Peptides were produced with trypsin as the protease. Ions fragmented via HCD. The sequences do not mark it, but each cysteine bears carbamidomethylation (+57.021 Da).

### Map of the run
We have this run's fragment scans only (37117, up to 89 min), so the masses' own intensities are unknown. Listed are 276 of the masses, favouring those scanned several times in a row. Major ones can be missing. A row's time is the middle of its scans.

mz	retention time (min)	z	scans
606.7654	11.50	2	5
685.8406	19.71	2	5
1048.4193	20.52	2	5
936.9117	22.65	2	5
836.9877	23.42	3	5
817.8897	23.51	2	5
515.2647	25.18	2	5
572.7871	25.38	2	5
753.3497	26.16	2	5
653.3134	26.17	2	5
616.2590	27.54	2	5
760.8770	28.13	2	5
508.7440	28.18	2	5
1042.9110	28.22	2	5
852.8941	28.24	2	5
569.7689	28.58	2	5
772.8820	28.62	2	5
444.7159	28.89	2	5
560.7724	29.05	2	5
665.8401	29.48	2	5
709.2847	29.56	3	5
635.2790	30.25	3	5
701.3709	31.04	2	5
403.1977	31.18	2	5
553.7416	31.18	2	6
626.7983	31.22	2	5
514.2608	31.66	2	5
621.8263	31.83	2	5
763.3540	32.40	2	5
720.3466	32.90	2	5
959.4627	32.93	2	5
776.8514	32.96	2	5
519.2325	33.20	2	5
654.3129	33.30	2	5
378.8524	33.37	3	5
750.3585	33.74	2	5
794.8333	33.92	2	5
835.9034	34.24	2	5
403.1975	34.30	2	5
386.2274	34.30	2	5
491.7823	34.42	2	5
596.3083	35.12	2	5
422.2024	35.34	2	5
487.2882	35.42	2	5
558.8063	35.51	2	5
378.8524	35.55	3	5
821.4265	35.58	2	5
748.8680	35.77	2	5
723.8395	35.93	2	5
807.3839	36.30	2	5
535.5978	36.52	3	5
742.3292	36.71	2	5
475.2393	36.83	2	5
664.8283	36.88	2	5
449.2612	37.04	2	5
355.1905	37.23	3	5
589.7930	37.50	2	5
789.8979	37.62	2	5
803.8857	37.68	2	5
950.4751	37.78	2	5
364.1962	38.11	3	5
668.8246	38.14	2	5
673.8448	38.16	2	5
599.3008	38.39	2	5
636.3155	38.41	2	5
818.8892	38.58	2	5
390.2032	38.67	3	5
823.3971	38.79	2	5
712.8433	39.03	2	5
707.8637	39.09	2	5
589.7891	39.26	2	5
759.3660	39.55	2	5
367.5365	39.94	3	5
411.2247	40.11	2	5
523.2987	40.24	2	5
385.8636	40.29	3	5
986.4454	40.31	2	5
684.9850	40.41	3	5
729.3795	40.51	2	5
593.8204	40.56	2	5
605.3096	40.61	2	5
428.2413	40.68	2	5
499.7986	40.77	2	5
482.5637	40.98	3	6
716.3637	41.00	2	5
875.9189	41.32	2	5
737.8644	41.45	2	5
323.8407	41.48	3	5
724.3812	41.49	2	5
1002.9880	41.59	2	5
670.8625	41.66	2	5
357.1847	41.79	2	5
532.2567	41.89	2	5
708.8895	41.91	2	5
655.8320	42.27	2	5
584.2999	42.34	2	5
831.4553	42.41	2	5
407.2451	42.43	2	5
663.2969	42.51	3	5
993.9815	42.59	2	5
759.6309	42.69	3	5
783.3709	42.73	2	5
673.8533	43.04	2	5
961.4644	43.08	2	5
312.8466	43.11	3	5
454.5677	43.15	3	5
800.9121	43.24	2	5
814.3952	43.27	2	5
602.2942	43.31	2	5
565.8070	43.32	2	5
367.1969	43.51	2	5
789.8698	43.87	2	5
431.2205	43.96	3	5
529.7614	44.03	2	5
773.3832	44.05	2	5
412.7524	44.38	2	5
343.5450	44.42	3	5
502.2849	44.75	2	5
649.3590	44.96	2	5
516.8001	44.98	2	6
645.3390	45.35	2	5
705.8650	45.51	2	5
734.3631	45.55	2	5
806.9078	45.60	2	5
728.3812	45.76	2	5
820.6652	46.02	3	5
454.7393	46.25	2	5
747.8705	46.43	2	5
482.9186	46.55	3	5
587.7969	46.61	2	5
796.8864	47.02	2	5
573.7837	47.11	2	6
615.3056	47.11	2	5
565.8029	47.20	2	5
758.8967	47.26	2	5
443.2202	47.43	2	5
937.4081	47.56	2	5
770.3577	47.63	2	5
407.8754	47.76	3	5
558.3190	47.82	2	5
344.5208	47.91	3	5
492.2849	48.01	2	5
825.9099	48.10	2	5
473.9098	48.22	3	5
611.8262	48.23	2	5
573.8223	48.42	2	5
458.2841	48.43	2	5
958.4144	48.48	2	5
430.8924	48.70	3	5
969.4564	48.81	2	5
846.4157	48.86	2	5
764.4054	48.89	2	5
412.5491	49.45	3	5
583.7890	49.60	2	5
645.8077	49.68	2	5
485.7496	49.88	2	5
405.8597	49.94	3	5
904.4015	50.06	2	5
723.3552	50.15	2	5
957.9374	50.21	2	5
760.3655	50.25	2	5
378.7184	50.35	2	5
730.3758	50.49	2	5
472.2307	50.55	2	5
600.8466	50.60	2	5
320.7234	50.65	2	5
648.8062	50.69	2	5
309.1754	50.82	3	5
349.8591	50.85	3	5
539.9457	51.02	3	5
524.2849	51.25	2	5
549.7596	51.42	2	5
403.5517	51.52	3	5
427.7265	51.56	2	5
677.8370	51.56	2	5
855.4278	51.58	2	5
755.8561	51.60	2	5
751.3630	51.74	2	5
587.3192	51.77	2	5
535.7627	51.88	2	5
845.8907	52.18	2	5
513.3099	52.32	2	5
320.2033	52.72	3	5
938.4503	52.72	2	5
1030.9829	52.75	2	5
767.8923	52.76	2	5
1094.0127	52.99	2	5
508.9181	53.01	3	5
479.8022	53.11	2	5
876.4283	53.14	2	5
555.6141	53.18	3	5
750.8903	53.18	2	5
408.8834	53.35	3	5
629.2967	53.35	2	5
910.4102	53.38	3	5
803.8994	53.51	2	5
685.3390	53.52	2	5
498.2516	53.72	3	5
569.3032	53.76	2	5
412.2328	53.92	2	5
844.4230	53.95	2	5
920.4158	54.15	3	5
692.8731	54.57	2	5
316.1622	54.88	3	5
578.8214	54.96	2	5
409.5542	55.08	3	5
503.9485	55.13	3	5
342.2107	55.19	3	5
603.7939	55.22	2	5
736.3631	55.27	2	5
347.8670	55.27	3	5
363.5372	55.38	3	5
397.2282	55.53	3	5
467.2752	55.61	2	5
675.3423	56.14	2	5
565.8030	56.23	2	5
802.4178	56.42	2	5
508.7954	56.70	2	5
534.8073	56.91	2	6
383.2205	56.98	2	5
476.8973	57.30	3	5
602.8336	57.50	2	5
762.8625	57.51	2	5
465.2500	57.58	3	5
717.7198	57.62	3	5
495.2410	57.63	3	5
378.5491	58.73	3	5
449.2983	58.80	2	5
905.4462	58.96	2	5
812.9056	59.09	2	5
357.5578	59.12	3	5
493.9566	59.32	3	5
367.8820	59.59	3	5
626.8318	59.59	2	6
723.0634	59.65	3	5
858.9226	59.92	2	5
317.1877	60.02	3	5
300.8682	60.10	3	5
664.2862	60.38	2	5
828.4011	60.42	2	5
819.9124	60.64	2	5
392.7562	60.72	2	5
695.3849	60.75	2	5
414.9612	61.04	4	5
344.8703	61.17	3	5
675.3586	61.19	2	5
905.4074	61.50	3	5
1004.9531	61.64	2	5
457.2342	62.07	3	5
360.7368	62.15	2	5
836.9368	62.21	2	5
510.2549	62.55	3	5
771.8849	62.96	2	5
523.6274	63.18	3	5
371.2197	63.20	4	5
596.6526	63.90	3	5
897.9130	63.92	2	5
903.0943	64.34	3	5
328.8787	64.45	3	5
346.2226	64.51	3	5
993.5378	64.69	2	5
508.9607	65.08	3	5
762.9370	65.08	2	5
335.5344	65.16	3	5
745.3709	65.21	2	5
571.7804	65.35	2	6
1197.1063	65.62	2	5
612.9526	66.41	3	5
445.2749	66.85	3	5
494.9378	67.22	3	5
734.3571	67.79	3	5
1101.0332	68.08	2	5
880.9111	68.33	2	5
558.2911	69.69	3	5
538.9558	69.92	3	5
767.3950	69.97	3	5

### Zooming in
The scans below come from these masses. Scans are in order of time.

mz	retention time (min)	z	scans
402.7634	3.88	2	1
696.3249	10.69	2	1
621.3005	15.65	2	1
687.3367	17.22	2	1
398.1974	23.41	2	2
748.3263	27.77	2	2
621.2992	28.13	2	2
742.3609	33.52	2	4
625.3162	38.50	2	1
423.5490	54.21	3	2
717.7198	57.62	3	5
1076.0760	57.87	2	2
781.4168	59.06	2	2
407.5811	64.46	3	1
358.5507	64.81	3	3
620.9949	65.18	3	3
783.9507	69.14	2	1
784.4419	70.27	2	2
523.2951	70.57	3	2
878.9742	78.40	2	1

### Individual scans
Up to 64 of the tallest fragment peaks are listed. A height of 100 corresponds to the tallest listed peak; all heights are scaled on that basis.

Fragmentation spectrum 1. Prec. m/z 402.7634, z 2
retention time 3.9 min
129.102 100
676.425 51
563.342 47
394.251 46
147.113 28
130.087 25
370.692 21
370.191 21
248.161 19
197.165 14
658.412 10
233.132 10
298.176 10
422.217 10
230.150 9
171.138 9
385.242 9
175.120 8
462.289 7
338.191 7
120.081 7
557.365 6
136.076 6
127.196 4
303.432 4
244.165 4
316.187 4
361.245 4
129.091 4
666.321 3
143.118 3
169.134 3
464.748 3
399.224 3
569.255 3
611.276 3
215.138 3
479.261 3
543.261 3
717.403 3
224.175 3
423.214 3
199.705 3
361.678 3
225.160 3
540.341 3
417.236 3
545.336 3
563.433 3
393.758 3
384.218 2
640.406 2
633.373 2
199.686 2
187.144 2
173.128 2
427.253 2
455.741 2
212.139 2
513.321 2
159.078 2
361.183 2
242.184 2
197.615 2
Peak labels: y1-H2O (129.102); y1-NH3 (130.087); y1 (147.113); int LT-CO (187.144); int LT (215.138); b2-H2O (224.175); b2-NH3 (225.160); y2-H2O (230.150); b2 (242.184); y2 (248.161); int LTT-H2O (298.176); int LTT (316.187); y3 (361.245); precursor-H2O²⁺ (393.758); precursor-NH3²⁺ (394.251); int TTIT (417.236); b4-NH3 (427.253); y4 (462.289); b5-NH3 (540.341); y5-H2O (545.336); b5 (557.365); y5 (563.342); b6-H2O (640.406); b6 (658.412); y6 (676.425)
Best hit: KLTTITK (confident, 99%)

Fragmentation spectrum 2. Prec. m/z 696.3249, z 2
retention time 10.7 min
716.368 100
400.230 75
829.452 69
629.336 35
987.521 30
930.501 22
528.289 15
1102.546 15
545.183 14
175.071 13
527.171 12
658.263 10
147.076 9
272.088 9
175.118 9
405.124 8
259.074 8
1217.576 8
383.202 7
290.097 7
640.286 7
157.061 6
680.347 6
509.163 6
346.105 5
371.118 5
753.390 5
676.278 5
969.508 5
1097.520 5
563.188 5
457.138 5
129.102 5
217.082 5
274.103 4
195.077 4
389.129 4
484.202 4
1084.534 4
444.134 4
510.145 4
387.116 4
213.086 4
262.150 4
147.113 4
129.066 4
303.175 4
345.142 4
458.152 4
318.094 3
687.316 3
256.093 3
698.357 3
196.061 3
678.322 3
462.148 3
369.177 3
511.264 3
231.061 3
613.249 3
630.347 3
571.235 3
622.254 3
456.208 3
Peak labels: int GA (129.066); a2 (147.076); b2-H2O (157.061); b2 (175.071); y1 (175.118); int DD (231.061); int DGT-H2O (256.093); b3-H2O (272.088); int DGT (274.103); b3 (290.097); y3 (303.175); int SDD (318.094); y4-NH3 (383.202); b4-H2O (387.116); int DDGT (389.129); y4 (400.230); b4 (405.124); b5-H2O (444.134); b5 (462.148); y5-NH3 (511.264); y5 (528.289); b6-H2O (545.183); y6 (629.336); b7-H2O (658.263); b7 (676.278); precursor-H2O²⁺ (687.316); y7-H2O (698.357); y7 (716.368); y8 (829.452); y9 (930.501); y10-H2O (969.508); y10 (987.521); y11-H2O (1084.534); y11 (1102.546); y12 (1217.576)
Best hit: SSDDGTLSTQPGAR (confident, 99%)

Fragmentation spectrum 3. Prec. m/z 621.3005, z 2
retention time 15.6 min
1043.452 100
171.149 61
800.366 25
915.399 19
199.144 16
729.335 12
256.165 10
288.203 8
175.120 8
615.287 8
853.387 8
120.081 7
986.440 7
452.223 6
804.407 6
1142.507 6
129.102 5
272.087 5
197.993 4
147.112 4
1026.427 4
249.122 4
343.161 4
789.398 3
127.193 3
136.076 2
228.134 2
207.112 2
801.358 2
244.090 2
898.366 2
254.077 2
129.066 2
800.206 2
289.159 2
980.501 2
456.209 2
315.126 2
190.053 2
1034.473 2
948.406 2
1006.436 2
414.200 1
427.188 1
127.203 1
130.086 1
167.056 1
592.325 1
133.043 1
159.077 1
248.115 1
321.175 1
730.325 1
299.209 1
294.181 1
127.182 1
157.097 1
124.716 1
Peak labels: int GA (129.066); int VG-CO (129.102); immonium Y (136.076); int VG (157.097); a2 (171.149); y1 (175.120); b2 (199.144); int VGA (228.134); int GAD (244.090); b3 (256.165); y2 (289.159); int VGAD (343.161); y3 (452.223); y4 (615.287); y5 (729.335); y6 (800.366); y7-NH3 (898.366); y7 (915.399); y8 (986.440); y9-NH3 (1026.427); y9 (1043.452); y10 (1142.507)
Best hit: VVGADANYYNR (confident, 99%)

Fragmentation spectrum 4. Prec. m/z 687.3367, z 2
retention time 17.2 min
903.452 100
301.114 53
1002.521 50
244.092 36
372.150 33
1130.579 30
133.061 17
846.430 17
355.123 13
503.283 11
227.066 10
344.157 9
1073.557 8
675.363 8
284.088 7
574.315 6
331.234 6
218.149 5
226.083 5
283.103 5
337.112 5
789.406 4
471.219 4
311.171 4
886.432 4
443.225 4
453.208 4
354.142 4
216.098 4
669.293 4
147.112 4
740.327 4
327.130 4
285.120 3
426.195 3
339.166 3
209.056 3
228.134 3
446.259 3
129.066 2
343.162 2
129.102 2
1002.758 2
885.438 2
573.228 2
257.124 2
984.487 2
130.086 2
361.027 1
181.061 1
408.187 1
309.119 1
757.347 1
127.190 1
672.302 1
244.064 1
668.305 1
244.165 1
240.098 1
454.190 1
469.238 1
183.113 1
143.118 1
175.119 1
Peak labels: int GA (129.066); y1-H2O (129.102); y1-NH3 (130.086); y1 (147.112); a2 (216.098); y2 (218.149); b2-H2O (226.083); b2-NH3 (227.066); int GAV (228.134); b2 (244.092); int QGA (257.124); b3-H2O (283.103); b3-NH3 (284.088); b3 (301.114); y3 (331.234); a4 (344.157); b4-H2O (354.142); b4-NH3 (355.123); b4 (372.150); y10-H2O²⁺ (443.225); y4 (446.259); b5-H2O (453.208); b5-NH3 (454.190); b5 (471.219); y5 (503.283); y6 (574.315); y7 (675.363); y8 (789.406); y9 (846.430); y10-H2O (885.438); y10-NH3 (886.432); y10 (903.452); y11 (1002.521); y12 (1073.557); y13 (1130.579)
Best hit: DQGAVGGNTAGDLAK (confident, 99%)

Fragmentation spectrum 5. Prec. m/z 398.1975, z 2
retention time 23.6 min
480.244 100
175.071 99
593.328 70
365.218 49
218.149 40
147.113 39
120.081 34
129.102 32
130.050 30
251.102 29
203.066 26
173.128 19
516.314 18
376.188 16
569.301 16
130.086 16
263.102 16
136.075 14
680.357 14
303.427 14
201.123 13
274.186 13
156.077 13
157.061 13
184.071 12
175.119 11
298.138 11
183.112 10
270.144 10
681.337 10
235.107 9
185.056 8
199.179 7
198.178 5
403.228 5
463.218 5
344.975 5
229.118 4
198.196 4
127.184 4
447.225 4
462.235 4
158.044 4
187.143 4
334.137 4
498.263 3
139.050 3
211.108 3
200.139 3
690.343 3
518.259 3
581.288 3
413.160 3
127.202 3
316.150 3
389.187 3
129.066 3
Peak labels: immonium F (120.081); y1-H2O (129.102); y1-NH3 (130.086); y1 (147.113); a2 (175.071); b2-H2O (185.056); y2-H2O (200.139); y2-NH3 (201.123); b2 (203.066); y2 (218.149); int LD (229.118); int DF-CO (235.107); int DF (263.102); b3-H2O (298.138); b3 (316.150); int DFA (334.137); y3 (365.218); int LDF (376.188); int LDFA (447.225); y4-H2O (462.235); y4-NH3 (463.218); y4 (480.244); y5 (593.328); y6 (680.357)
Best hit: DSLDFAK (confident, 99%)

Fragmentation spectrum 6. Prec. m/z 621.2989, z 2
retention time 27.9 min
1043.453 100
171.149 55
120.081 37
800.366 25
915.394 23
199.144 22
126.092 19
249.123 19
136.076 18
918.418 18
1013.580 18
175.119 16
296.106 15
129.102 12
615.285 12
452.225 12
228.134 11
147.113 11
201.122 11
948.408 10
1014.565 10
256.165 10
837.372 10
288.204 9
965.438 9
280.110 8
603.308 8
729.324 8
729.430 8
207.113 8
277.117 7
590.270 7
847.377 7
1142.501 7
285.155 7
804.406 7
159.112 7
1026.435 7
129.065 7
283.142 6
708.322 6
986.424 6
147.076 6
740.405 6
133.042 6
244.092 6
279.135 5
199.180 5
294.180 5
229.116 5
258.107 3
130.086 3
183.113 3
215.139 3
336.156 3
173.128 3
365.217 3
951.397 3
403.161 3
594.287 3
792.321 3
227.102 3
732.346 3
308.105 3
Same precursor as scan 3, but 12 min later. Recurring here: scan 3's y1, y3, y4, y5, y6, y7, y8 and y9.
Peak labels: int GA (129.065); immonium Y (136.076); a2 (171.149); y1 (175.119); b2 (199.144); int VGA (228.134); int GAD (244.092); b3 (256.165); int ADA (258.107); y3 (452.225); y4 (615.285); y5 (729.324); y6 (800.366); y7 (915.394); y8 (986.424); y9-NH3 (1026.435); y9 (1043.453)
Best hit: VVGADANYYNR (confident, 99%)

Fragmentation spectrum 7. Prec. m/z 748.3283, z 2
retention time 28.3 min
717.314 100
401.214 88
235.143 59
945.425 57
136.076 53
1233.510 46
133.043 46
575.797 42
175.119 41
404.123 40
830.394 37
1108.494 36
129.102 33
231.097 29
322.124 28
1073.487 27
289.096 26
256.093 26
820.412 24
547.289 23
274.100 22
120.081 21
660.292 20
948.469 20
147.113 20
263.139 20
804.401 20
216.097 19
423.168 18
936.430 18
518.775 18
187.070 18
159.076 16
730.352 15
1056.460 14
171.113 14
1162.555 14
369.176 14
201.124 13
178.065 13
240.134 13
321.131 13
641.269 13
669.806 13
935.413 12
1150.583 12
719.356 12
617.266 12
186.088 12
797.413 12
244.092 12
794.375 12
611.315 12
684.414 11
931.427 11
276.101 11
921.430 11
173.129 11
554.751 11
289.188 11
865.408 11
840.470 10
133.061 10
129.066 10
Peak labels: immonium C(cam) (133.043); immonium Y (136.076); y1 (175.119); a2 (235.143); b2 (263.139); y3 (401.214); int CQD (404.123); b3 (423.168); y11²⁺ (617.266); y6 (660.292); y7 (717.314); y8 (830.394); y9 (945.425); y10-NH3 (1056.460); y10 (1073.487); y11 (1233.510)
Best hit: YVCQDIGGSDPER (confident, 99%)

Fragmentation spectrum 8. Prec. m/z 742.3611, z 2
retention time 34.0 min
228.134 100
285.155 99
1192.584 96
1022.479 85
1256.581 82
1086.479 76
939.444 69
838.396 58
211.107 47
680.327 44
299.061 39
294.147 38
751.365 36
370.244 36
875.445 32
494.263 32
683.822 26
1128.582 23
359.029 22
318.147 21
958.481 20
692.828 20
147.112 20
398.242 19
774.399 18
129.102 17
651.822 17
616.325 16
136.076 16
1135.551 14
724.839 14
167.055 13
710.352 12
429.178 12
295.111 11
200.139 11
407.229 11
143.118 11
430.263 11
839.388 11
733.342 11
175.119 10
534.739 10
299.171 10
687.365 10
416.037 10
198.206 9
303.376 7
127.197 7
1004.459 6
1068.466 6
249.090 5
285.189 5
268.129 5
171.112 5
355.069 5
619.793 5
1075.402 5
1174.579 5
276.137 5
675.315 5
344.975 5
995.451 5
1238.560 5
Peak labels: no assignments
Best hit: unidentified

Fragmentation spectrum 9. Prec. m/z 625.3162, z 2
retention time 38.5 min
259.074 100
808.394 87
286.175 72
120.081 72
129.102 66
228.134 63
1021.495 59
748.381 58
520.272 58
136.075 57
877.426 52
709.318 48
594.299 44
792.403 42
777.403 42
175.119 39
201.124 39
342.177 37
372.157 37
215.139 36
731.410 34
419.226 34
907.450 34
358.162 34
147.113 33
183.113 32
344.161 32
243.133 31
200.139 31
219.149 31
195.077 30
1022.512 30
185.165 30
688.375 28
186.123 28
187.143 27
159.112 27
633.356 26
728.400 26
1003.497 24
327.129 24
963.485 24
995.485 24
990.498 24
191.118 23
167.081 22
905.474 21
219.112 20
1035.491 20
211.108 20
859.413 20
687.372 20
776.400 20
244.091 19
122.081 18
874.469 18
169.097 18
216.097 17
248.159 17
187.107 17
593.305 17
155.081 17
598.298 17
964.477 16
Peak labels: immonium Y (136.075); y1 (175.119); a2 (200.139); b2-NH3 (211.108); b2 (228.134); b3 (342.177); y5 (594.299); y6 (709.318); y7 (808.394); y8 (907.450); b9 (1003.497); y9 (1021.495)
Best hit: INNVVDAYNAR picked at isotope +1 (probable, 90%)

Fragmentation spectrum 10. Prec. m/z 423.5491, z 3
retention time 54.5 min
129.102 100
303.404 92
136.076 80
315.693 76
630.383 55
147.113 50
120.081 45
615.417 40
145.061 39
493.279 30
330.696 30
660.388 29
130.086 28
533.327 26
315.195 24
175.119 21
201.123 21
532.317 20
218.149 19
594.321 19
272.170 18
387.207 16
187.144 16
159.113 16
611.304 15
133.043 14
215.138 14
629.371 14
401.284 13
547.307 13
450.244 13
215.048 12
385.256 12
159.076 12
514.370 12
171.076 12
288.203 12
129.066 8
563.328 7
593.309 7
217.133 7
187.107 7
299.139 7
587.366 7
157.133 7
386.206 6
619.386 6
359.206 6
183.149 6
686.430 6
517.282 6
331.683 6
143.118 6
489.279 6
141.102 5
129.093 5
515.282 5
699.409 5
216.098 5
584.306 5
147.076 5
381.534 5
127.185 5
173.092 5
Peak labels: immonium F (120.081); y1-H2O (129.102); y1-NH3 (130.086); immonium C(cam) (133.043); y1 (147.113); y2-NH3 (201.123); y2 (218.149); y5 (493.279); b5 (515.282); y6 (594.321)
Best hit: KELGSCTAGFAK (probable, 90%)

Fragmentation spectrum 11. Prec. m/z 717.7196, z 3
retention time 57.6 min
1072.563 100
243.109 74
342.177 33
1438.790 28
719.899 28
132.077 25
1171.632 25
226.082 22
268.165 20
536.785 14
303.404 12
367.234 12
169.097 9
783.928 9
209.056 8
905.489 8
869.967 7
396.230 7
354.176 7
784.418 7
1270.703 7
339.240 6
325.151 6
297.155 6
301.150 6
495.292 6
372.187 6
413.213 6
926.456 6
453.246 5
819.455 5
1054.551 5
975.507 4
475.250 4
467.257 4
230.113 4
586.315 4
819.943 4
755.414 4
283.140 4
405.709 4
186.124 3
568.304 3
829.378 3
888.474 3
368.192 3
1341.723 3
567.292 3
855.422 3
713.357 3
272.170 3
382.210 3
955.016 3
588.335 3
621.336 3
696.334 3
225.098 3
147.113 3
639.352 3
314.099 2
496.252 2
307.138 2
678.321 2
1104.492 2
Peak labels: y1 (147.113); int AP (169.097); b2-H2O (225.098); b2-NH3 (226.082); int TAG (230.113); b2 (243.109); int PAV (268.165); int AGAP (297.155); int GDK (301.150); b3-NH3 (325.151); b3 (342.177); int PAVV (367.234); b4 (413.213); y5 (475.250); b5-H2O (496.252); y11²⁺ (536.785); b6-H2O (567.292); y12²⁺ (586.315); y6 (588.335); b8-NH3 (696.334); b8 (713.357); y15²⁺ (719.899); y16²⁺ (755.414); y17²⁺ (783.928); y19²⁺ (869.967); y9 (888.474); y20²⁺ (905.489); y21²⁺ (955.016); y10 (975.507); y11-H2O (1054.551); y11 (1072.563); y12 (1171.632); y13 (1270.703); y15 (1438.790)
Best hit: NQVATAGAPAVVPSGDKIGEAAK (confident, 99%)

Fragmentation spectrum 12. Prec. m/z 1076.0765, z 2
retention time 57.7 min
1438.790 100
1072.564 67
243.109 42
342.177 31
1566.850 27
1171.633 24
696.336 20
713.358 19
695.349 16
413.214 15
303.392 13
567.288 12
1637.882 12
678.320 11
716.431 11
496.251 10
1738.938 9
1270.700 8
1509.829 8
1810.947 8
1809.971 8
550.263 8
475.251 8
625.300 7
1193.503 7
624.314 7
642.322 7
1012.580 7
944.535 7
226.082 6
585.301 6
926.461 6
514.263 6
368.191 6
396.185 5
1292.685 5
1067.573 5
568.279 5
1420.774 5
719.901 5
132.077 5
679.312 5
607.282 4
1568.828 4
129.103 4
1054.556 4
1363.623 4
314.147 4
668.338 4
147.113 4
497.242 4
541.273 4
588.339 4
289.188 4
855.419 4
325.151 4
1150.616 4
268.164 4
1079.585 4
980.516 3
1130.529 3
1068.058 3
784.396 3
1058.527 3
Same neutral mass as scan 11, in a different charge state and at about the same time. Recurring here: that scan's y1, y5, y6, y11, y12, y13, y15 and y15²⁺.
Peak labels: y1-H2O (129.103); y1 (147.113); b2-NH3 (226.082); b2 (243.109); int PAV (268.164); y3 (289.188); b3-NH3 (325.151); b3 (342.177); b4-NH3 (396.185); b4 (413.214); y5 (475.251); b5-H2O (496.251); b5 (514.263); b6-H2O (567.288); b6 (585.301); y6 (588.339); b7-H2O (624.314); b7-NH3 (625.300); b7 (642.322); b8-H2O (695.349); b8-NH3 (696.336); b8 (713.358); y7 (716.431); y15²⁺ (719.901); b11 (980.516); y11-H2O (1054.556); y11 (1072.564); b12 (1079.585); y12 (1171.633); y13 (1270.700); y15-H2O (1420.774); y15 (1438.790); y16 (1509.829); y17 (1566.850); y18 (1637.882); y19 (1738.938); y20 (1809.971)
Best hit: NQVATAGAPAVVPSGDKIGEAAK (confident, 99%)

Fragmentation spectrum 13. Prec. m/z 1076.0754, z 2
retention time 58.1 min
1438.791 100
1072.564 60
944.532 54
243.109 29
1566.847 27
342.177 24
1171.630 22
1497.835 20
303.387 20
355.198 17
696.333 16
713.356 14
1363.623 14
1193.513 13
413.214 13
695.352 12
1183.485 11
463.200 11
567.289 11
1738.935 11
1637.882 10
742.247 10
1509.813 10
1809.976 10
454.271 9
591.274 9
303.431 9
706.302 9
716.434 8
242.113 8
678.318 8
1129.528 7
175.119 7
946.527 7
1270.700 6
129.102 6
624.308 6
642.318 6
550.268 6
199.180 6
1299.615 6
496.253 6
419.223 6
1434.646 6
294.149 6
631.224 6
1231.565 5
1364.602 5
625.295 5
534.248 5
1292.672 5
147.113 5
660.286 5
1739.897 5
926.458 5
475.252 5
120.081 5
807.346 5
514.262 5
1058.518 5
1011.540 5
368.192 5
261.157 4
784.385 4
Same neutral mass as scan 11, in a different charge state and at about the same time. Shared peaks include scan 11's b4, b8, y1, y5, y11, y12, y13 and y15.
Peak labels: y1-H2O (129.102); y1 (147.113); int PSG (242.113); b2 (243.109); b3 (342.177); b4 (413.214); y5 (475.252); b5-H2O (496.253); b5 (514.262); b6-H2O (567.289); b7-H2O (624.308); b7-NH3 (625.295); b7 (642.318); b8-H2O (695.352); b8-NH3 (696.333); b8 (713.356); y7 (716.434); y11 (1072.564); y12 (1171.630); y13 (1270.700); y15 (1438.791); y17 (1566.847); y18 (1637.882); y19 (1738.935); y20 (1809.976)
Best hit: NQVATAGAPAVVPSGDKIGEAAK (confident, 99%)

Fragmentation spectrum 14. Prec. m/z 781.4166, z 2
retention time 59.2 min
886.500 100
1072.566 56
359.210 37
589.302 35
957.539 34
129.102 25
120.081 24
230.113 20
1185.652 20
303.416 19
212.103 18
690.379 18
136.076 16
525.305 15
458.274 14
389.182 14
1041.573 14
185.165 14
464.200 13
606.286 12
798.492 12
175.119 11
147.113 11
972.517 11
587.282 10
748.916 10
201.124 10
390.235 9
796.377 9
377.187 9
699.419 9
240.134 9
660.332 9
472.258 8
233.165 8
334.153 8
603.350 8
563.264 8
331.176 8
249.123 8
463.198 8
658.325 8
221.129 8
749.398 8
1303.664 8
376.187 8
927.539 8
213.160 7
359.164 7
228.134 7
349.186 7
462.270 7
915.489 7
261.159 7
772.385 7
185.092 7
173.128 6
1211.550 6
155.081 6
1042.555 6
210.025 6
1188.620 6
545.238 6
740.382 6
Peak labels: immonium F (120.081); y1-H2O (129.102); y1 (147.113); y2-NH3 (201.124); b3-H2O (212.103); int TF-CO (221.129); b3 (230.113); int FL-CO (233.165); int TF (249.123); int FL (261.159); a4 (349.186); int FLD (376.187); b4 (377.187); y4 (390.235); b5-H2O (472.258); b6-H2O (587.282); y7 (603.350); b7-H2O (658.325); y8 (690.379); y10 (886.500); y11 (957.539); y12 (1072.566); y13 (1185.652)
Best hit: GATFLDAPVSGGVTAAK (confident, 99%)
Likely interfering peptide: GTVDFNEVQIVPSR [z=2] - y1 (175.119); y4 (458.274); y6 (699.419); y9 (1041.573); y11 (1303.664)

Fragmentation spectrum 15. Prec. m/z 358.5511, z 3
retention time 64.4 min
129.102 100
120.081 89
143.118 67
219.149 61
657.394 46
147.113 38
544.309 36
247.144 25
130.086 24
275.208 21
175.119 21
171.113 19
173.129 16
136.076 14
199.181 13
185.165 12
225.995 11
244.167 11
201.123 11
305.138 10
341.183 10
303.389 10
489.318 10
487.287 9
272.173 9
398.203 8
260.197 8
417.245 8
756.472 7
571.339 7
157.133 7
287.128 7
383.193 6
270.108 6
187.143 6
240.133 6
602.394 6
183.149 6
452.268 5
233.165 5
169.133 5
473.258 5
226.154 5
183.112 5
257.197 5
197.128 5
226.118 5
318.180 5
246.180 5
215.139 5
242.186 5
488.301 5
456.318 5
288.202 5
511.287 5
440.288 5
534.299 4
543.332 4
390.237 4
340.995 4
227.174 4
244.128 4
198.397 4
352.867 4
Peak labels: immonium F (120.081); y1-H2O (129.102); y1-NH3 (130.086); a2 (143.118); y1 (147.113); b2 (171.113); int VF-CO (219.149); int DK (244.128); int VF (247.144); y2-H2O (257.197); int GPD (270.108); y2 (275.208); b3 (318.180); int PDK (341.183); int IGPD (383.193); y3 (390.237); int GPDK (398.203); b4 (417.245); y8²⁺ (452.268); y4 (487.287); y5 (544.309); y6 (657.394)
Best hit: AVFVIGPDKK (confident, 99%)

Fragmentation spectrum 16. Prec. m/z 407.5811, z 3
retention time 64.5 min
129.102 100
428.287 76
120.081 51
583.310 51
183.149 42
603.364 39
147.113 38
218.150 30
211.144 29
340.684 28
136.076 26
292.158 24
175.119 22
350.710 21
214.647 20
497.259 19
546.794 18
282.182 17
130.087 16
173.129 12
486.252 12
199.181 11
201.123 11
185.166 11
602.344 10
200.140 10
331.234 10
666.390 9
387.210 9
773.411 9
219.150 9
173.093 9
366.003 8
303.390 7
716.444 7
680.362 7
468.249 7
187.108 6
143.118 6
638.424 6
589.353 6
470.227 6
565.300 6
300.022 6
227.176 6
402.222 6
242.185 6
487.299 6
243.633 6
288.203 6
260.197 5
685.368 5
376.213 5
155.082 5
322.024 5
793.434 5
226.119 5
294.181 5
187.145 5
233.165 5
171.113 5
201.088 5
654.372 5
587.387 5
Peak labels: y1-H2O (129.102); y1-NH3 (130.087); y1 (147.113); y2-H2O (200.140); y2-NH3 (201.123); y4²⁺ (214.647); y2 (218.150); b2 (242.185); b4²⁺ (243.633); int PLA (282.182); b5²⁺ (292.158); y3 (331.234); b6²⁺ (340.684); y4 (428.287); b4-H2O (468.249); int KEDP (470.227); b4 (486.252); b5-H2O (565.300); b5 (583.310); y6 (638.424); b6 (680.362)
Best hit: IKEDPPIPLAK (confident, 99%)

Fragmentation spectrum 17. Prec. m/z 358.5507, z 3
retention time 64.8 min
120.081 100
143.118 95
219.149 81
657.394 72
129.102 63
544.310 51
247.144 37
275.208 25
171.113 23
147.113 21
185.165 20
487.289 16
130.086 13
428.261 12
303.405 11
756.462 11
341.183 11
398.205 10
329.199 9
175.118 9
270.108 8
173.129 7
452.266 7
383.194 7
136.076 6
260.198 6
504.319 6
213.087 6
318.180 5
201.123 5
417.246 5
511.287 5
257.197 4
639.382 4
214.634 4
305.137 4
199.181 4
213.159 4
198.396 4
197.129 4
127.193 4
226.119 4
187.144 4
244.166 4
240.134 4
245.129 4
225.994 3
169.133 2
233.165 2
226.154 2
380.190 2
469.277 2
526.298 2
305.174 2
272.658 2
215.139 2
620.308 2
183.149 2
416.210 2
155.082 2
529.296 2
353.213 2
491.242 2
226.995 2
The same precursor as scan 15 and at about the same time. The peaks in common include scan 15's b3, b4, y1, y2, y4, y5, y6 and y8²⁺.
Peak labels: immonium F (120.081); y1-H2O (129.102); y1-NH3 (130.086); a2 (143.118); y1 (147.113); int GP (155.082); b2 (171.113); int VI-CO (185.165); int PD (213.087); int VI (213.159); int VF-CO (219.149); int VF (247.144); y2-H2O (257.197); int GPD (270.108); y5²⁺ (272.658); y2 (275.208); b3 (318.180); y6²⁺ (329.199); int PDK (341.183); int IGPD (383.194); int GPDK (398.205); b4 (417.246); y8²⁺ (452.266); y4-H2O (469.277); y4 (487.289); y5-H2O (526.298); y5 (544.310); y6-H2O (639.382); y6 (657.394); y7 (756.462)
Best hit: AVFVIGPDKK (confident, 99%)

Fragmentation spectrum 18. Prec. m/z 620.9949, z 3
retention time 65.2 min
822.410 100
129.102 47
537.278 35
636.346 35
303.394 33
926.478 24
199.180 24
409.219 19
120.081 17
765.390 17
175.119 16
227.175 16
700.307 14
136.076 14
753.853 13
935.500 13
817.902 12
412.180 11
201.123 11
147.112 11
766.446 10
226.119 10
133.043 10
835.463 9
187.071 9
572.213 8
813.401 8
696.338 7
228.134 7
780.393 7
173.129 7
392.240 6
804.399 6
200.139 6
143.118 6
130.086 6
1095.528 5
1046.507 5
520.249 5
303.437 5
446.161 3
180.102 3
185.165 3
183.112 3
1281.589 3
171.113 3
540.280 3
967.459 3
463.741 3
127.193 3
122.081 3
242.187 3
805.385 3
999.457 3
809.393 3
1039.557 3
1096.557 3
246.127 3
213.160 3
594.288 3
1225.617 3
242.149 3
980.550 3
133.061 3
Peak labels: immonium F (120.081); immonium C(cam) (133.043); int IG-CO (143.118); int IG (171.113); y1 (175.119); int AD (187.071); a2 (199.180); int VQ-CO (200.139); int PQ (226.119); b2 (227.175); int VQ (228.134); int LK (242.187); y3 (409.219); int PQAD (412.180); b8²⁺ (463.741); y4-NH3 (520.249); y4 (537.278); b10-NH3²⁺ (540.280); int PQADC (572.213); y5 (636.346); y13²⁺ (753.853); y6 (765.390); b7 (766.446); y7-H2O (804.399); y7-NH3 (805.385); y14-NH3²⁺ (809.393); y14²⁺ (817.902); y7 (822.410); b8 (926.478); y8 (935.500); b9 (1039.557); y9 (1095.528); b11 (1225.617); y11 (1281.589)
Best hit: ILKPQADCIGEVQSFR (confident, 99%)

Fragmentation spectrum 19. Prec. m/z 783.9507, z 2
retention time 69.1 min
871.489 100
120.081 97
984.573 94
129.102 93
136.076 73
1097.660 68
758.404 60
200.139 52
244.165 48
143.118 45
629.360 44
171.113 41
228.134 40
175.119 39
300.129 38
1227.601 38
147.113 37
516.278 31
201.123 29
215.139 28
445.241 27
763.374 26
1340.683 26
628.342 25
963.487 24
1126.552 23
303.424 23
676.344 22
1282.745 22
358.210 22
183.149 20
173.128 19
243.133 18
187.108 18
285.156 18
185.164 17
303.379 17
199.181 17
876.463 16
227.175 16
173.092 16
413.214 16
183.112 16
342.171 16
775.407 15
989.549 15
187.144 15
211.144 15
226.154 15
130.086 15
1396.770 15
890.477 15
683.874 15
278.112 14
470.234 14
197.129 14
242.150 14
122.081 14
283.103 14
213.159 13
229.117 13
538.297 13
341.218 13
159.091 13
Peak labels: y1-H2O (129.102); y1-NH3 (130.086); a2 (143.118); y1 (147.113); b2 (171.113); y2-H2O (226.154); y2 (244.165); b3 (285.156); int NGQ (300.129); y3 (358.210); int NGQL (413.214); y4 (445.241); b5 (470.234); y5 (516.278); y6 (629.360); y7 (758.404); y8 (871.489); y9 (984.573); y10 (1097.660); y12 (1282.745); y13 (1396.770)
Best hit: AVNGQLLLELASNPK (confident, 99%)

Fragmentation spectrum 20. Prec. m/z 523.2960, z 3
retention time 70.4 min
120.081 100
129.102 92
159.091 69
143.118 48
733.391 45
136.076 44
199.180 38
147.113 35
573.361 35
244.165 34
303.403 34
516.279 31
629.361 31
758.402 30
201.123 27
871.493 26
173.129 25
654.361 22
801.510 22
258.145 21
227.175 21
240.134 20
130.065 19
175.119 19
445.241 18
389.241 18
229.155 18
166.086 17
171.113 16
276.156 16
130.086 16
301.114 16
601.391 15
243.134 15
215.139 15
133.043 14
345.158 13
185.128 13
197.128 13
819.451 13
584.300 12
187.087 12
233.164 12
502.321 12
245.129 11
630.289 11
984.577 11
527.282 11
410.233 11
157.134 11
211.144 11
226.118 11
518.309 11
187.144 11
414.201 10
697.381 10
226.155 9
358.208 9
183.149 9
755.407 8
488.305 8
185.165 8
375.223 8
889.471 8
Relative to scan 19, this peptide measures about 0.98 Da heavier. Shared peaks include scan 19's y2, y3, y4, y5, y6, y7, y8 and y9.
Peak labels: y1-H2O (129.102); y1-NH3 (130.086); a2 (143.118); y1 (147.113); b2 (171.113); y2-H2O (226.155); y2 (244.165); a3 (258.145); int N[Deamidated]GQ (301.114); y3 (358.208); int N[Deamidated]GQL (414.201); y4 (445.241); y5 (516.279); b6 (584.300); y6 (629.361); b7 (697.381); y7 (758.402); y8 (871.493); y9 (984.577)
Best hit: AVN[Deamidated]GQLLLELASNPK (probable, 90%)

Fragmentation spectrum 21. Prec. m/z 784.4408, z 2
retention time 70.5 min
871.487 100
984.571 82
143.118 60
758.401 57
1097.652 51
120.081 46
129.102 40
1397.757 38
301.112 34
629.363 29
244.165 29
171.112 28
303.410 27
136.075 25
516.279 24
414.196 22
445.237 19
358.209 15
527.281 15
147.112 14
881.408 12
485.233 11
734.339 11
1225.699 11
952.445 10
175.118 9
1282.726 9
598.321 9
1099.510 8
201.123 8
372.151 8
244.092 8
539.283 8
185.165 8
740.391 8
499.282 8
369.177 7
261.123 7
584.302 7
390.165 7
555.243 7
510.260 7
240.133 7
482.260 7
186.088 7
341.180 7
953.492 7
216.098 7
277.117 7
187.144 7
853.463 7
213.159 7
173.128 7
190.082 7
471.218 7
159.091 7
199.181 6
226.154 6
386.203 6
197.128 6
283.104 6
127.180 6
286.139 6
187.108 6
The same neutral mass as scan 20, at another charge and at about the same time. Shared peaks include that scan's y2, y3, y4, y5, y6, y7, y8 and y9.
Peak labels: y1-H2O (129.102); a2 (143.118); y1 (147.112); b2 (171.112); int GQ (186.088); y2-H2O (226.154); y2 (244.165); b3 (286.139); int N[Deamidated]GQ (301.112); y3-NH3 (341.180); y3 (358.209); int LASN (386.203); int N[Deamidated]GQL (414.196); y4 (445.237); b5 (471.218); y5 (516.279); b6 (584.302); y6 (629.363); y7-H2O (740.391); y7 (758.401); y8-H2O (853.463); y8 (871.487); y9 (984.571); y10 (1097.652); y11 (1225.699); y12 (1282.726); y13 (1397.757)
Best hit: AVN[Deamidated]GQLLLELASNPK (confident, 99%)

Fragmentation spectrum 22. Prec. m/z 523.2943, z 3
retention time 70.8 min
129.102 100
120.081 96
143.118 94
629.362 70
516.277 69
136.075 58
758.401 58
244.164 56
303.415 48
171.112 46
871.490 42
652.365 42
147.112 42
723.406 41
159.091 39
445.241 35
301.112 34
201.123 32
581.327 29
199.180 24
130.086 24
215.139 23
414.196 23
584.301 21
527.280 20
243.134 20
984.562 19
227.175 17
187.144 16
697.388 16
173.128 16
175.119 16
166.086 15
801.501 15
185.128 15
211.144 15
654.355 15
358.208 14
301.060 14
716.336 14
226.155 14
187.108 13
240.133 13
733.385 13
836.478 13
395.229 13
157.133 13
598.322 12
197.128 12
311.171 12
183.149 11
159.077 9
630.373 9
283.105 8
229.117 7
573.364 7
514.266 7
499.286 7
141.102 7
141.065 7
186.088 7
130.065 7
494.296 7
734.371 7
Same precursor as scan 20 and at about the same time. Shared peaks include scan 20's y2, y3, y4, y5, y6, y7, y8 and y9.
Peak labels: y1-H2O (129.102); y1-NH3 (130.086); a2 (143.118); y1 (147.112); b2 (171.112); y2-H2O (226.155); y2 (244.164); int N[Deamidated]GQ (301.112); y3 (358.208); int N[Deamidated]GQL (414.196); y4 (445.241); y5 (516.277); b6 (584.301); y6 (629.362); b7 (697.388); y7 (758.401); y8 (871.490); y9 (984.562)
Best hit: AVN[Deamidated]GQLLLELASNPK (probable, 95%)

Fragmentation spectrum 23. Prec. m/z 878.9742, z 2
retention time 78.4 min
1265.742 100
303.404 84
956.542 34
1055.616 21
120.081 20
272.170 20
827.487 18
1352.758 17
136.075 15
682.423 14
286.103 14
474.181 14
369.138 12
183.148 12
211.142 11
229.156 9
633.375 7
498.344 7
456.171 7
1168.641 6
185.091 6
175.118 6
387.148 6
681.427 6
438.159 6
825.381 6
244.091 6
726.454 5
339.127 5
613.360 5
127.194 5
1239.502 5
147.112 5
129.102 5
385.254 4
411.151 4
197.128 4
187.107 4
Peak labels: y1 (175.118); int PL-CO (183.148); int SP (185.091); int PL (211.142); y2 (272.170); b3-H2O (286.103); y3 (385.254); b4-H2O (387.148); b5-H2O (474.181); y4 (498.344); y5 (613.360); y11²⁺ (633.375); y6 (726.454); y7 (827.487); y8 (956.542); y9 (1055.616); y11 (1265.742); y12 (1352.758)
Best hit: DSTTSPLVETLDLLPR (confident, 99%)

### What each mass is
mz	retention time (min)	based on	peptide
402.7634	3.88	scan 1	KLTTITK
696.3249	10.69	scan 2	SSDDGTLSTQPGAR
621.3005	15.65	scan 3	VVGADANYYNR
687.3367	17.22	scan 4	DQGAVGGNTAGDLAK
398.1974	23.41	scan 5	DSLDFAK
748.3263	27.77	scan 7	YVCQDIGGSDPER
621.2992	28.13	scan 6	VVGADANYYNR
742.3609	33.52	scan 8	unlabelled
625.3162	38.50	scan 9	INNVVDAYNAR picked at isotope +1
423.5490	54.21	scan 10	KELGSCTAGFAK
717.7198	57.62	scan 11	NQVATAGAPAVVPSGDKIGEAAK
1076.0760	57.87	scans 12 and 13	NQVATAGAPAVVPSGDKIGEAAK
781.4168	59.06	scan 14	GATFLDAPVSGGVTAAK
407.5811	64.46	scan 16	IKEDPPIPLAK
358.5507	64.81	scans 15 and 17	AVFVIGPDKK
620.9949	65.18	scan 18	ILKPQADCIGEVQSFR
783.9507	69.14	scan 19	AVNGQLLLELASNPK
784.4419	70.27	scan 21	AVN[Deamidated]GQLLLELASNPK
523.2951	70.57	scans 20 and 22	AVN[Deamidated]GQLLLELASNPK
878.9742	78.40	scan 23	DSTTSPLVETLDLLPR